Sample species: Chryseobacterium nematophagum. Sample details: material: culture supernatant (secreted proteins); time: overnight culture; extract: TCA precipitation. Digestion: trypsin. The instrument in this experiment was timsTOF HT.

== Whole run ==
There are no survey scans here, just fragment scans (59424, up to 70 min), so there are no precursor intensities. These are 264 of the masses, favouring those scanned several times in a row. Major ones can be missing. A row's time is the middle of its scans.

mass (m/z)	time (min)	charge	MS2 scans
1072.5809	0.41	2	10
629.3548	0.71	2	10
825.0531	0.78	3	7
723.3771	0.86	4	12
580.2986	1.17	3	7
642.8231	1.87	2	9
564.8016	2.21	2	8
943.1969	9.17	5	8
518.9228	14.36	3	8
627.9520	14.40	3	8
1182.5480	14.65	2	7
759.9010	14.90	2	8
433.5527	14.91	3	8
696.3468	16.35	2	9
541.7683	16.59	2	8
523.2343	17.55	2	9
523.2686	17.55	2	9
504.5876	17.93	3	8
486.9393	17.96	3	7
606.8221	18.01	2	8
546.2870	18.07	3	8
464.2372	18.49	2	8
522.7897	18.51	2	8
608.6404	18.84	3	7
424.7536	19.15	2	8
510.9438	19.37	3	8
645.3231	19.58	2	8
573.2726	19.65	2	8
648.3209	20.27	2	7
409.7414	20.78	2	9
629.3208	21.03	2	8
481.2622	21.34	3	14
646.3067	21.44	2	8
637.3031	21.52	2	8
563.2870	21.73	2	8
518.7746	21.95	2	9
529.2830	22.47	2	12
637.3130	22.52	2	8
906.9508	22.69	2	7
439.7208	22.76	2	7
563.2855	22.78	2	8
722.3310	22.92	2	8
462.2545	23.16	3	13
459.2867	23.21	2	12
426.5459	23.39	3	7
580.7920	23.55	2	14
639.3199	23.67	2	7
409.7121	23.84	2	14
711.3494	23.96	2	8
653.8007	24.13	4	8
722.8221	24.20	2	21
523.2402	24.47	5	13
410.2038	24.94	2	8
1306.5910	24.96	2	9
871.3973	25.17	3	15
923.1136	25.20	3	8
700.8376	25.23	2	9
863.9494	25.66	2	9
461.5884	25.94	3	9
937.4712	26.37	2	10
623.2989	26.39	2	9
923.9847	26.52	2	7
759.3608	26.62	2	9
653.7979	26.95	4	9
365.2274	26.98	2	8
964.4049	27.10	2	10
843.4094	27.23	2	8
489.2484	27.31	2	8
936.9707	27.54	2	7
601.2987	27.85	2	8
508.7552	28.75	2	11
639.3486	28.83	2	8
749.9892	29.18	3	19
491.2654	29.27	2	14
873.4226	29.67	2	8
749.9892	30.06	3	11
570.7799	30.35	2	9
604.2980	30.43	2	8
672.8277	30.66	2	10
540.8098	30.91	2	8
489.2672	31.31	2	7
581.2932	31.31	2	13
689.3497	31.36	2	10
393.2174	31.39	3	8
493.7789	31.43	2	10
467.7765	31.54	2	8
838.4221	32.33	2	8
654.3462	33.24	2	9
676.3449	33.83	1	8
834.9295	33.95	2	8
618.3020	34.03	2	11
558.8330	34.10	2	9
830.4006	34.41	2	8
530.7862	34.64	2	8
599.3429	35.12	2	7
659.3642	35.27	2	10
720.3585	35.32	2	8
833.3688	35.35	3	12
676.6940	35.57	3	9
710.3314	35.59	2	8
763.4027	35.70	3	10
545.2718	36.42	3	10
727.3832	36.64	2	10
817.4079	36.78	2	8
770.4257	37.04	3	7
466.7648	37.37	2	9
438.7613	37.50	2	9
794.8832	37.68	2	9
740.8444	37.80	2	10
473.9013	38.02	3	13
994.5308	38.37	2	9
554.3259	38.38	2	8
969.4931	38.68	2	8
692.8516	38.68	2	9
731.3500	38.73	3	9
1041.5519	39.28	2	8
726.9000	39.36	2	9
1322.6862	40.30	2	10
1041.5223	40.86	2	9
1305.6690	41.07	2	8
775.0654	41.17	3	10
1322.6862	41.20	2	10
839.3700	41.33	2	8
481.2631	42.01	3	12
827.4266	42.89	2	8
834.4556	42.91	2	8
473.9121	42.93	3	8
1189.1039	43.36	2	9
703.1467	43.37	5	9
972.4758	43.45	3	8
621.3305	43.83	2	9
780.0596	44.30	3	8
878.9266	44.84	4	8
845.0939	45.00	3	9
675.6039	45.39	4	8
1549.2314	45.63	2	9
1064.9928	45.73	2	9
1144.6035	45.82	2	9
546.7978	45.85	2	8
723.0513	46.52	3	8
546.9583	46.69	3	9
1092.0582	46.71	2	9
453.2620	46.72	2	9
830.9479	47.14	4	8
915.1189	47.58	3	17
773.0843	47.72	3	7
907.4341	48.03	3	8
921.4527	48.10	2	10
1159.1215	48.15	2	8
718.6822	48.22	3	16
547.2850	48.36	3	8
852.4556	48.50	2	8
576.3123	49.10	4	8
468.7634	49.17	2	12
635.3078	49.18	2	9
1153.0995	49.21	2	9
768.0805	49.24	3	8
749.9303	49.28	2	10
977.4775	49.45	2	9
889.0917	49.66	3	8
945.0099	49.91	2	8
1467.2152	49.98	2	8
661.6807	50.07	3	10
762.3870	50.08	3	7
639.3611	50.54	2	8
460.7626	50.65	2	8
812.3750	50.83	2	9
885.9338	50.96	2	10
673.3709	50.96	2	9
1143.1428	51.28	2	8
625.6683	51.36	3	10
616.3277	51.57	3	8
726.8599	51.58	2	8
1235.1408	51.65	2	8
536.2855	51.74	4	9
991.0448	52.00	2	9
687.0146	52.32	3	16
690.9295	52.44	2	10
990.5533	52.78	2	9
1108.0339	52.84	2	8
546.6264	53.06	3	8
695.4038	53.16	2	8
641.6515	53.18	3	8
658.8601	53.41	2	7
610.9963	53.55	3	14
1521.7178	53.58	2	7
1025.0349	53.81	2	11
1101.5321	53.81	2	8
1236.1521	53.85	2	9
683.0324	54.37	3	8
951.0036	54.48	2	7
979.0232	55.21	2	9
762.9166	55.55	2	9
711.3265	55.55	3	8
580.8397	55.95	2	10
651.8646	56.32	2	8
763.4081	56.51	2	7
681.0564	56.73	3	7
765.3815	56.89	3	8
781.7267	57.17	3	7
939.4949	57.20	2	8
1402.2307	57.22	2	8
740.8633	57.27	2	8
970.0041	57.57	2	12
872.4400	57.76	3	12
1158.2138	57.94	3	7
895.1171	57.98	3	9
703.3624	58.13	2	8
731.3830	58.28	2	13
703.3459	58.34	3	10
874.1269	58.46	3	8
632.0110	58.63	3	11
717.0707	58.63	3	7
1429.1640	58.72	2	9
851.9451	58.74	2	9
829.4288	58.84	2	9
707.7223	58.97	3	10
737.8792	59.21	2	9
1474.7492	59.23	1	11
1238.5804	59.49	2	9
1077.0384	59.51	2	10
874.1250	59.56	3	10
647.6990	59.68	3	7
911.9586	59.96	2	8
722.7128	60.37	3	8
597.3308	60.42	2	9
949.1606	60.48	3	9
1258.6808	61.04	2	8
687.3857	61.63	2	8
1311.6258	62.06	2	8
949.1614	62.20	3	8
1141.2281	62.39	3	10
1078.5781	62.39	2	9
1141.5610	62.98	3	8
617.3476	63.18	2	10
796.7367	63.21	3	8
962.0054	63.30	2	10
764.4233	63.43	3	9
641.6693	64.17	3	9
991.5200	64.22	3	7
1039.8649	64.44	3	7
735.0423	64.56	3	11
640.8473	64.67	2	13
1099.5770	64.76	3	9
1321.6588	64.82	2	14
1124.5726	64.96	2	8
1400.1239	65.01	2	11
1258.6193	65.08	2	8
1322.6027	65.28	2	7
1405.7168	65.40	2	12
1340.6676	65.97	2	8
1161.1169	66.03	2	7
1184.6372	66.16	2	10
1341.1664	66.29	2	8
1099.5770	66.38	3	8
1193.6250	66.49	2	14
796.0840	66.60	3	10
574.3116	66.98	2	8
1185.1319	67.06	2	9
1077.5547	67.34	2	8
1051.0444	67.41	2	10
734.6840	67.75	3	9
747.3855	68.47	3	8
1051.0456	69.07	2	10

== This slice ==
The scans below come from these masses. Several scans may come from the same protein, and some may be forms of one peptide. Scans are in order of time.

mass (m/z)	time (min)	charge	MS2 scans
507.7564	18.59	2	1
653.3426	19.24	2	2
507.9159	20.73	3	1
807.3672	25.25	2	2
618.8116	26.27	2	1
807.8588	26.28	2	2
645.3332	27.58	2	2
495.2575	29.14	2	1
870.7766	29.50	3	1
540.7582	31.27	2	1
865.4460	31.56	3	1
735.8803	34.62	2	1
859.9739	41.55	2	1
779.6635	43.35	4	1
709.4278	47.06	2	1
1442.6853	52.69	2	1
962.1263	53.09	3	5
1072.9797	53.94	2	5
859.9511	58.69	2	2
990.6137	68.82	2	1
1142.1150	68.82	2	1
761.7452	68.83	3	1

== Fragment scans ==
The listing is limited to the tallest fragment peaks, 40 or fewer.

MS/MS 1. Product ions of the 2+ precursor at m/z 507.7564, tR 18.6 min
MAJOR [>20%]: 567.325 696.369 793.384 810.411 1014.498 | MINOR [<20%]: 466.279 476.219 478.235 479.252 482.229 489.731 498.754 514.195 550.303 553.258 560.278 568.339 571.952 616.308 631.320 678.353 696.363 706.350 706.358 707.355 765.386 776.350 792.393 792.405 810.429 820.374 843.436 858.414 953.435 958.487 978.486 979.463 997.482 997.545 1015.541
Peptide: GFNETYKR (prob. 99%)
From: Arginine--tRNA ligase (argS, A0A3M7L5K2)
Labelled peaks: 466.279 [y3], 567.325 [y4], 696.369 [y5], 810.411 [y6], 550.303 [y4-NH3], 678.353 [y5-H2O], 792.405 [y6-H2O], 793.384 [y6-NH3], 498.754 [precursor-H2O^2], 1014.498 [precursor]

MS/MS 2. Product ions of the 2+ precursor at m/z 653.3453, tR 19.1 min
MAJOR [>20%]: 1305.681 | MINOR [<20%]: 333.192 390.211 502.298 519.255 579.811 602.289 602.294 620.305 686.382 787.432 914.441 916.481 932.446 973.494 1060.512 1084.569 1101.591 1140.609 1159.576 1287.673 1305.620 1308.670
Peptide: FGKGETPSGAQVK (prob. 99%)
From: Arginine--tRNA ligase (argS, A0A3M7L5K2)
Labelled peaks: 502.298 [y5], 686.382 [y7], 787.432 [y8], 916.481 [y9], 973.494 [y10], 1101.591 [y11], 579.811 [y12^2], 333.192 [b3], 390.211 [b4], 519.255 [b5], 620.305 [b6], 932.446 [b10], 1060.512 [b11], 1159.576 [b12], 1084.569 [y11-NH3], 1140.609 [y12-H2O], 602.294 [b6-H2O], 914.441 [b10-H2O], 1305.681 [precursor]

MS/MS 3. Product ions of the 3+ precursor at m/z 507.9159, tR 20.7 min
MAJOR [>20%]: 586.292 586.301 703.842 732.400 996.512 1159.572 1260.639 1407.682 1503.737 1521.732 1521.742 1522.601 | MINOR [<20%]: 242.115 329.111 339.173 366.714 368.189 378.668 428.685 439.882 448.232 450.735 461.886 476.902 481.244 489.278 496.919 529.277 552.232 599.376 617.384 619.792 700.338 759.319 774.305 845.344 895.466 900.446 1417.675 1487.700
Peptide: NFTYTYDKGEKR (prob. 99%)
From: Lipocalin-like domain-containing protein (D1632_17625, A0A3M7L5W8)
Labelled peaks: 489.278 [y4], 617.384 [y5], 732.400 [y6], 895.466 [y7], 448.232 [y7^2], 996.512 [y8], 1159.572 [y9], 1260.639 [y10], 1407.682 [y11], 1521.732 [precursor]

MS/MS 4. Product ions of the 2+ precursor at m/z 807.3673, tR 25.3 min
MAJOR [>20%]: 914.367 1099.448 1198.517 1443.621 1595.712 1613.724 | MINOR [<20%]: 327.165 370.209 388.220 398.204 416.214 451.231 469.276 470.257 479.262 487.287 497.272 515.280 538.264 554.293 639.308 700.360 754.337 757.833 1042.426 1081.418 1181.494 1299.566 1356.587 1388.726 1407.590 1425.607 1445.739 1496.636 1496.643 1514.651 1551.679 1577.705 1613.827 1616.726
Peptide: VASGTVGQC[Carbamidomethyl]DTSFER (prob. 99%)
From: Lipocalin-like domain-containing protein (D1632_17625, A0A3M7L5W8)
Labelled peaks: 451.231 [y3], 538.264 [y4], 639.308 [y5], 754.337 [y6], 914.367 [y7], 1042.426 [y8], 1099.448 [y9], 1198.517 [y10], 1299.566 [y11], 1356.587 [y12], 1443.621 [y13], 1514.651 [y14], 757.833 [y14^2], 416.214 [b5], 515.280 [b6], 700.360 [b8], 1181.494 [y10-NH3], 1425.607 [y13-H2O], 1496.643 [y14-H2O], 398.204 [b5-H2O], 497.272 [b6-H2O], 554.293 [b7-H2O], 388.220 [a5], 487.287 [a6], 1613.724 [precursor]

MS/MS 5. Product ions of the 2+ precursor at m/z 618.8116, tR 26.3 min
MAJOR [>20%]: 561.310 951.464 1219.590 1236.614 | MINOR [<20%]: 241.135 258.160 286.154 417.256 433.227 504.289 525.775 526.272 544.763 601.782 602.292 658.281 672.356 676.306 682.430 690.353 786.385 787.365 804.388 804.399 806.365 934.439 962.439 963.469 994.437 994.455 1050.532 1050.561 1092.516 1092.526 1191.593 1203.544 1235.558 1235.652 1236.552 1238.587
Peptide: WVFNEGSGGKR (prob. 99%)
From: Lipocalin-like domain-containing protein (D1632_17625, A0A3M7L5W8)
Labelled peaks: 417.256 [y4], 504.289 [y5], 561.310 [y6], 690.353 [y7], 804.399 [y8], 951.464 [y9], 1050.532 [y10], 525.775 [y10^2], 286.154 [b2], 433.227 [b3], 676.306 [b5], 786.385 [y8-H2O], 787.365 [y8-NH3], 934.439 [y9-NH3], 258.160 [a2], 1236.614 [precursor]

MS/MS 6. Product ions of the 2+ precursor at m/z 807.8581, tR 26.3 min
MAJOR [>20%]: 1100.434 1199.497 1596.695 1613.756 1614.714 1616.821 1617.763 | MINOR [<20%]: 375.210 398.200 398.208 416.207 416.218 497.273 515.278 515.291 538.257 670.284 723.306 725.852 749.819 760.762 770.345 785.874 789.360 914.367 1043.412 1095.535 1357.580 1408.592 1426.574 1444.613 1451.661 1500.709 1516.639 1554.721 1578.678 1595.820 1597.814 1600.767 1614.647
Against scan 4, the neutral mass is about 0.98 Da heavier. The peaks in common include scan 4's b5, b6, y4 and y7. Shifted by that mass: scan 4's y8 to 1043.412, y9 to 1100.434, y10 to 1199.497, y12 to 1357.580, y13 to 1444.613.
Peptide: VASGTVGQ[Deamidated]C[Carbamidomethyl]DTSFER (prob. 99%)
From: Lipocalin-like domain-containing protein (D1632_17625, A0A3M7L5W8)
Labelled peaks: 538.257 [y4], 914.367 [y7], 1043.412 [y8], 1100.434 [y9], 1199.497 [y10], 1357.580 [y12], 1444.613 [y13], 416.218 [b5], 515.278 [b6], 670.284 [y12-H2O^2], 1426.574 [y13-H2O], 749.819 [y14-NH3^2], 398.200 [b5-H2O], 497.273 [b6-H2O], 1614.714 [precursor]

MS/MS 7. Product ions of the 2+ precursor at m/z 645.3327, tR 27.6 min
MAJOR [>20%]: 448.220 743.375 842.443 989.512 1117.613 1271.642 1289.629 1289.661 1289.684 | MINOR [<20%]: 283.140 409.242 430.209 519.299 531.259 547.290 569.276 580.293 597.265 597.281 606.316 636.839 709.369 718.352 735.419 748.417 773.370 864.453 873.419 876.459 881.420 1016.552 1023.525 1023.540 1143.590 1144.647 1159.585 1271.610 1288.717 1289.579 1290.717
Peptide: GDKFVGNYYVK (prob. 99%)
From: Arginine--tRNA ligase (argS, A0A3M7L5K2)
Labelled peaks: 409.242 [y3], 743.375 [y6], 842.443 [y7], 989.512 [y8], 1117.613 [y9], 448.220 [b4], 547.290 [b5], 718.352 [b7], 881.420 [b8], 283.140 [b3-H2O], 430.209 [b4-H2O], 1289.661 [precursor]

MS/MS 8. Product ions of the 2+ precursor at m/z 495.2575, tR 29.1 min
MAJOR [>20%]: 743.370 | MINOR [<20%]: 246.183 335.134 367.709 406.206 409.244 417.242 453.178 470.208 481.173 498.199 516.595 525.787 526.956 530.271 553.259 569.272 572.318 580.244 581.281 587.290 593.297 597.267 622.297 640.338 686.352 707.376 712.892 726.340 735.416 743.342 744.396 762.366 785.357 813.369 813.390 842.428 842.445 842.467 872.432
Against scan 7, the neutral mass is about 300.15 Da lighter. Recurring here: scan 7's y3, y6 and y7. Shifted by that mass: that scan's b8 to 581.281 (b5 here).
Peptide: FVGNYYVK (prob. 99%)
From: Arginine--tRNA ligase (argS, A0A3M7L5K2)
Labelled peaks: 246.183 [y2], 409.244 [y3], 572.318 [y4], 686.352 [y5], 743.370 [y6], 842.445 [y7], 581.281 [b5], 726.340 [y6-NH3], 335.134 [int GNY], 498.199 [int GNYY]

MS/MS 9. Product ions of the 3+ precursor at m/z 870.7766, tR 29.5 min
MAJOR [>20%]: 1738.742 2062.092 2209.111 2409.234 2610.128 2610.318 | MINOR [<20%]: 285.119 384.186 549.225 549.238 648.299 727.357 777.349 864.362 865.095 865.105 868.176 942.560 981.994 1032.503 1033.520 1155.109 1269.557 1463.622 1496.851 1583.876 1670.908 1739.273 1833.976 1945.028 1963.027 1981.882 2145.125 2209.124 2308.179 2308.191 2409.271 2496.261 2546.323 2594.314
Peptide: NSTVM[Oxidation]VEYSSPNTNKPLHLGHIR (prob. 99%)
From: Arginine--tRNA ligase (argS, A0A3M7L5K2)
Labelled peaks: 942.560 [y8], 1496.851 [y13], 1583.876 [y14], 1670.908 [y15], 1833.976 [y16], 1963.027 [y17], 2062.092 [y18], 2209.124 [y19], 2308.191 [y20], 2409.234 [y21], 2496.261 [y22], 549.238 [b5], 648.299 [b6], 777.349 [b7], 1945.028 [y17-H2O], 2145.125 [y19-CH4SO], 285.119 [b3-H2O], 384.186 [b4-H2O], 865.095 [precursor-NH3^3], 2610.318 [precursor]

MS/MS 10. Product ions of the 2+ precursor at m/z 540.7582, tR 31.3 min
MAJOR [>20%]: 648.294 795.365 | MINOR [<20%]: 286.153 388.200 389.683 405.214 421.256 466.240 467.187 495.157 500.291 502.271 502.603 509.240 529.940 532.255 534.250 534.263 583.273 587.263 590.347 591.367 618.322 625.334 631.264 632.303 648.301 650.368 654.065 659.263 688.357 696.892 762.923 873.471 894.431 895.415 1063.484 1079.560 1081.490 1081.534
Against scan 5, this peptide measures about 156.11 Da lighter. Shared peaks include that scan's b2. Moved by the same mass: scan 5's y6 to 405.214 (y5 here), y7 to 534.250 (y6 here), y8 to 648.294 (y7 here), y9 to 795.365 (y8 here), y10 to 894.431 (y9 here).
Peptide: WVFNEGSGGK (prob. 99%)
From: Lipocalin-like domain-containing protein (D1632_17625, A0A3M7L5W8)
Labelled peaks: 405.214 [y5], 534.250 [y6], 648.294 [y7], 795.365 [y8], 894.431 [y9], 286.153 [b2], 631.264 [y7-NH3], 532.255 [precursor-NH3^2]

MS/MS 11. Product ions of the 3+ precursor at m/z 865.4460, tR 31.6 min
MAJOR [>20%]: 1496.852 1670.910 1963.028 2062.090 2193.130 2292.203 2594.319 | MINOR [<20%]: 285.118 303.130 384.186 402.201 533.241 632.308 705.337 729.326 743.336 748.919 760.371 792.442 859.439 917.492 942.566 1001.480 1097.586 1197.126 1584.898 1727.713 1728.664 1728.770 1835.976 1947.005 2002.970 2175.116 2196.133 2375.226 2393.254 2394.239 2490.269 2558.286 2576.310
Compared with scan 9, the neutral mass is about 15.99 Da lighter. Shared peaks include that scan's y8, y13, y15, y17 and y18. Shifted by that mass: scan 9's b5 to 533.241, b6 to 632.308, y19 to 2193.130, y20 to 2292.203, y21 to 2393.254.
Peptide: NSTVMVEYSSPNTNKPLHLGHIR (prob. 90%)
From: Arginine--tRNA ligase (argS, A0A3M7L5K2)
Labelled peaks: 942.566 [y8], 1496.852 [y13], 748.919 [y13^2], 792.442 [y14^2], 1670.910 [y15], 917.492 [y16^2], 1963.028 [y17], 2062.090 [y18], 2193.130 [y19], 2292.203 [y20], 2393.254 [y21], 1197.126 [y21^2], 303.130 [b3], 402.201 [b4], 533.241 [b5], 632.308 [b6], 2175.116 [y19-H2O], 2375.226 [y21-H2O], 285.118 [b3-H2O], 384.186 [b4-H2O], 743.336 [b7-H2O], 859.439 [precursor-H2O^3], 2594.319 [precursor], 2394.239 [y21 iso1]

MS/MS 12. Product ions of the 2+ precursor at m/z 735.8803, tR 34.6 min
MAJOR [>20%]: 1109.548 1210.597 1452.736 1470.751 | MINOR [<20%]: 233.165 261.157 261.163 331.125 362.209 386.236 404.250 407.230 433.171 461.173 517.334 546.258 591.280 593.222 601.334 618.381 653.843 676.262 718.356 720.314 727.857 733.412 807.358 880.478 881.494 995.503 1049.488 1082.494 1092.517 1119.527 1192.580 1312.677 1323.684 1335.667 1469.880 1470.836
Peptide: FITNDFDTIEKK (prob. 99%)
From: Arginine--tRNA ligase (argS, A0A3M7L5K2)
Labelled peaks: 404.250 [y3], 517.334 [y4], 618.381 [y5], 733.412 [y6], 880.478 [y7], 995.503 [y8], 1109.548 [y9], 1210.597 [y10], 1323.684 [y11], 261.157 [b2], 362.209 [b3], 591.280 [b5], 386.236 [y3-H2O], 1092.517 [y9-NH3], 1192.580 [y10-H2O], 1049.488 [b9-H2O], 233.165 [a2], 1470.751 [precursor], 331.125 [int TND]

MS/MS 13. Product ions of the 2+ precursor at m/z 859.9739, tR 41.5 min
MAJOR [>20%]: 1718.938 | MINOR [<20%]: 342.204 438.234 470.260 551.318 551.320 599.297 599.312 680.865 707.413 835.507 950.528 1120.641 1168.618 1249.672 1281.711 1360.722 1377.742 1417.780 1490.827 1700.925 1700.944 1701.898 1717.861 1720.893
Peptide: DLIQEGLDKGVLYQK (prob. 99%)
From: Arginine--tRNA ligase (argS, A0A3M7L5K2)
Labelled peaks: 438.234 [y3], 551.318 [y4], 707.413 [y6], 835.507 [y7], 950.528 [y8], 1120.641 [y10], 1249.672 [y11], 1377.742 [y12], 1490.827 [y13], 342.204 [b3], 470.260 [b4], 599.297 [b5], 1168.618 [b11], 1281.711 [b12], 1360.722 [y12-NH3], 680.865 [y12-NH3^2], 1718.938 [precursor]

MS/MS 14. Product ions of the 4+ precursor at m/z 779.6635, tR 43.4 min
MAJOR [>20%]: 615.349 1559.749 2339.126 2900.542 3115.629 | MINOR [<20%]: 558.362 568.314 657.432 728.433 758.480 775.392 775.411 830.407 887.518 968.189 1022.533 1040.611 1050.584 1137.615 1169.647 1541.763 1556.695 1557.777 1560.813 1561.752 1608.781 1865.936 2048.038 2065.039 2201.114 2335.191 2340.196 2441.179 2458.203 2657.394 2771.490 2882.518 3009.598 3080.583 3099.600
Peptide: SQELGKLEHLSEEQKEISYETVGLGALK (prob. 90%)
From: Arginine--tRNA ligase (argS, A0A3M7L5K2)
Labelled peaks: 558.362 [y6], 657.432 [y7], 758.480 [y8], 887.518 [y9], 1050.584 [y10], 1137.615 [y11], 2771.490 [y25], 2900.542 [y26], 1022.533 [b9], 568.314 [b10^2], 1608.781 [b14], 1865.936 [b16], 2882.518 [y26-H2O], 2048.038 [b18-H2O], 2441.179 [b21-H2O], 775.411 [precursor-NH3^4], 3115.629 [precursor]

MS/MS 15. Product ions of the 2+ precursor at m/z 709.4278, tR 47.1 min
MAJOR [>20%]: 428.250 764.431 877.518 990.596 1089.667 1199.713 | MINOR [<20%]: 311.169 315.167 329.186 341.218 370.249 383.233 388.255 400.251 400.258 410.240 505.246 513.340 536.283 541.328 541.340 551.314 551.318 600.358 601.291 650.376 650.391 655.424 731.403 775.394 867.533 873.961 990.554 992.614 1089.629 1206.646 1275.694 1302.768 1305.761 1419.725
Peptide: LSQVILNVYQLK (prob. 99%)
From: Arginine--tRNA ligase (argS, A0A3M7L5K2)
Labelled peaks: 388.255 [y3], 551.318 [y4], 650.391 [y5], 764.431 [y6], 877.518 [y7], 990.596 [y8], 1089.667 [y9], 329.186 [b3], 428.250 [b4], 541.340 [b5], 867.533 [b8], 311.169 [b3-H2O], 410.240 [b4-H2O], 400.258 [a4], 513.340 [a5], 315.167 [int SQV], 341.218 [int QVI]

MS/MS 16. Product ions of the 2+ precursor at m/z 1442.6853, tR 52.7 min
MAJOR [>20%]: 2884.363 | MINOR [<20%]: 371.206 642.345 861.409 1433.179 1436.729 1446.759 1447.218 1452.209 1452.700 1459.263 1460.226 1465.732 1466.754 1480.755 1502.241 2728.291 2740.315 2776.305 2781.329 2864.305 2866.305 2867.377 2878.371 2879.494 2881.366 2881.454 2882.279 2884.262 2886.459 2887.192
Peptide: VVTLNDTTFNLMIEDTTDPTEYHSK (prob. 60%)
From: Lipocalin-like domain-containing protein (D1632_17625, A0A3M7L5W8), if the peptide is right
Labelled peaks: 371.206 [y3], 861.409 [y7], 642.345 [b6], 2884.363 [precursor]

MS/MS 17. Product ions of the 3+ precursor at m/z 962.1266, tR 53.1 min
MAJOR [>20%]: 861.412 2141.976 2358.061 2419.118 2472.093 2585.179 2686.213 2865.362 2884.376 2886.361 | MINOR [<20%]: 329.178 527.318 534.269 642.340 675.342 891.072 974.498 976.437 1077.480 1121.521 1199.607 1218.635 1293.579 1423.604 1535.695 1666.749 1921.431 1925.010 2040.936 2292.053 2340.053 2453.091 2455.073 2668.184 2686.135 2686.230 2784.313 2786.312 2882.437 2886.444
Peptide: VVTLNDTTFNLMIEDTTDPTEYHSK (prob. 99%)
From: Lipocalin-like domain-containing protein (D1632_17625, A0A3M7L5W8)
Labelled peaks: 534.269 [y4], 861.412 [y7], 976.437 [y8], 1077.480 [y9], 1293.579 [y11], 1535.695 [y13], 1666.749 [y14], 2040.936 [y17], 2141.976 [y18], 2358.061 [y20], 2472.093 [y21], 2585.179 [y22], 2686.213 [y23], 527.318 [b5], 642.340 [b6], 1218.635 [b11], 2340.053 [y20-H2O], 2455.073 [y21-NH3], 2668.184 [y23-H2O], 974.498 [b9-NH3], 2884.376 [precursor]

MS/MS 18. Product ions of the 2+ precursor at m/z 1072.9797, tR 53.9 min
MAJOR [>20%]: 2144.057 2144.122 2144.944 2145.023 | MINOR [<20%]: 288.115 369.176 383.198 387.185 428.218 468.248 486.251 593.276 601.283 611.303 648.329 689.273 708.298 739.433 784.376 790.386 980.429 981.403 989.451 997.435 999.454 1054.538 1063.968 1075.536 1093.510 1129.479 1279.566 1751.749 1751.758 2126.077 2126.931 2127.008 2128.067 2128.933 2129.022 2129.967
Peptide: EGTVVDADDLMQEMYETAK (prob. 90%)
From: Arginine--tRNA ligase (argS, A0A3M7L5K2)
Labelled peaks: 611.303 [y5], 999.454 [y8], 288.115 [b3], 387.185 [b4], 486.251 [b5], 601.283 [b6], 369.176 [b4-H2O], 468.248 [b5-H2O], 997.435 [b10-H2O], 1063.968 [precursor-H2O^2]

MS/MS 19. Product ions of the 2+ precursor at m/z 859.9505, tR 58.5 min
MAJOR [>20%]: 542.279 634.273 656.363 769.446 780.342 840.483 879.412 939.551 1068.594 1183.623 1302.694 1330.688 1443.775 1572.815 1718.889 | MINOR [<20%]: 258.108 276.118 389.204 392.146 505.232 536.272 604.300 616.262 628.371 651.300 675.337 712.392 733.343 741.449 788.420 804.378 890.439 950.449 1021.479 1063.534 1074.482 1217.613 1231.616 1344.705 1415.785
Peptide: no peptide assigned

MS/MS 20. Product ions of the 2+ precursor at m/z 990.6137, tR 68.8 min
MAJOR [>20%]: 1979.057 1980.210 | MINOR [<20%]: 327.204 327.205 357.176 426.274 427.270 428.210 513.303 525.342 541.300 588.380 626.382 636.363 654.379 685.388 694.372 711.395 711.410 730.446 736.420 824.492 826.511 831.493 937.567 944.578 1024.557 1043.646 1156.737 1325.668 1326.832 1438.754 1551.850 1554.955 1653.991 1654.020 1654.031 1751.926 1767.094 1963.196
Peptide: NVLVVEGILVLTNKDLLK (prob. 99%)
From: Uridine kinase (D1631_11645, A0A3M7L6H5)
Labelled peaks: 730.446 [y6], 831.493 [y7], 944.578 [y8], 1043.646 [y9], 1156.737 [y10], 1326.832 [y12], 1554.955 [y14], 1654.020 [y15], 1767.094 [y16], 327.204 [b3], 426.274 [b4], 525.342 [b5], 654.379 [b6], 711.410 [b7], 824.492 [b8], 937.567 [b9], 636.363 [b6-H2O], 694.372 [b7-NH3], 1980.210 [precursor]

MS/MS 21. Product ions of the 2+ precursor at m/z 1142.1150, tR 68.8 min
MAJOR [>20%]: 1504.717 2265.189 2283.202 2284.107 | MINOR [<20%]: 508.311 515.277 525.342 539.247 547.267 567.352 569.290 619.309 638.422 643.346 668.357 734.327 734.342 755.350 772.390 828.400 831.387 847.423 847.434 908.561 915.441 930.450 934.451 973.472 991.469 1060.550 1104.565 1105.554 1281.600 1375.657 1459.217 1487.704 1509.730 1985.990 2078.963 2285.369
Peptide: ALIINLGGGVVTDMGGFVASTYK (prob. 90%)
From: 3-dehydroquinate synthase (aroB, A0A3M7LDQ9)
Labelled peaks: 569.290 [y5], 668.357 [y6], 1375.657 [y13], 1985.990 [y20], 525.342 [b5], 638.422 [b6], 908.561 [b10], 508.311 [b5-NH3], 2283.202 [precursor]

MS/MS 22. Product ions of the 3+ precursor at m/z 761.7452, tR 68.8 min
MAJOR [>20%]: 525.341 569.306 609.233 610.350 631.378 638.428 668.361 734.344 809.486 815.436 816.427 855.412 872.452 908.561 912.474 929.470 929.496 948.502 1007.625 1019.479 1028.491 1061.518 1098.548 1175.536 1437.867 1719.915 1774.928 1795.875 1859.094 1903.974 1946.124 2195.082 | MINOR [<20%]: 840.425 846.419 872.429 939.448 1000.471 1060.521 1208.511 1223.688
Same neutral mass as scan 21, in a different charge state and at about the same time. The peaks in common include scan 21's b5, b6, b10 and y6.
Peptide: ALIINLGGGVVTDMGGFVASTYK (prob. 99%)
From: 3-dehydroquinate synthase (aroB, A0A3M7LDQ9)
Labelled peaks: 668.361 [y6], 815.436 [y7], 872.452 [y8], 929.470 [y9], 1060.521 [y10], 1175.536 [y11], 525.341 [b5], 638.428 [b6], 809.486 [b9], 908.561 [b10], 1007.625 [b11], 1223.688 [b13], 855.412 [y8-NH3]

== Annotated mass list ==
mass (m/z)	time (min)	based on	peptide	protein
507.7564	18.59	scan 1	GFNETYKR	argS
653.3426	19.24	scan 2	FGKGETPSGAQVK	argS
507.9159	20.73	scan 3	NFTYTYDKGEKR	Lipocalin-like domain-containing protein (A0A3M7L5W8)
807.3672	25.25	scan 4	VASGTVGQC[Carbamidomethyl]DTSFER	Lipocalin-like domain-containing protein (A0A3M7L5W8)
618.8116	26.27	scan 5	WVFNEGSGGKR	Lipocalin-like domain-containing protein (A0A3M7L5W8)
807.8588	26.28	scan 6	VASGTVGQ[Deamidated]C[Carbamidomethyl]DTSFER	Lipocalin-like domain-containing protein (A0A3M7L5W8)
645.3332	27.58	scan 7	GDKFVGNYYVK	argS
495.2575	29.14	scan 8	FVGNYYVK	argS
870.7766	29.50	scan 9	NSTVM[Oxidation]VEYSSPNTNKPLHLGHIR	argS
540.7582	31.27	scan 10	WVFNEGSGGK	Lipocalin-like domain-containing protein (A0A3M7L5W8)
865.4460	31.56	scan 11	NSTVMVEYSSPNTNKPLHLGHIR	argS
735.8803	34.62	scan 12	FITNDFDTIEKK	argS
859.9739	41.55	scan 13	DLIQEGLDKGVLYQK	argS
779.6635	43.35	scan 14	SQELGKLEHLSEEQKEISYETVGLGALK	argS
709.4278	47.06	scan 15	LSQVILNVYQLK	argS
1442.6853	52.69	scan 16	VVTLNDTTFNLMIEDTTDPTEYHSK (uncertain)	Lipocalin-like domain-containing protein (A0A3M7L5W8), if the peptide is right
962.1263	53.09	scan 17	VVTLNDTTFNLMIEDTTDPTEYHSK	Lipocalin-like domain-containing protein (A0A3M7L5W8)
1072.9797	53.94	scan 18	EGTVVDADDLMQEMYETAK	argS
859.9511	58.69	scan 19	unassigned	-
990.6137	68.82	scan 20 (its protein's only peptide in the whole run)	NVLVVEGILVLTNKDLLK	Uridine kinase (A0A3M7L6H5) (rests on one peptide)
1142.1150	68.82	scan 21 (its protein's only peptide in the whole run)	ALIINLGGGVVTDMGGFVASTYK	aroB (rests on one peptide)
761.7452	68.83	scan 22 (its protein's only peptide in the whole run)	ALIINLGGGVVTDMGGFVASTYK	aroB (rests on one peptide)

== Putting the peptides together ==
- Scans 1, 2, 7, 8, 9, 11, 12, 13, 14, 15 and 18: 10 peptides of Arginine--tRNA ligase (argS, A0A3M7L5K2). These scans cover residues 11-22, 97-131, 173-196, 256-263, 283-297, 394-412 and 415-442 of its 588 residues.
- Scans 3, 4, 5, 6, 10 and 17: 5 peptides of Lipocalin-like domain-containing protein (D1632_17625, A0A3M7L5W8). These scans cover residues 67-77, 81-107 and 123-147 of its 156 residues. Scan 16 may belong here too.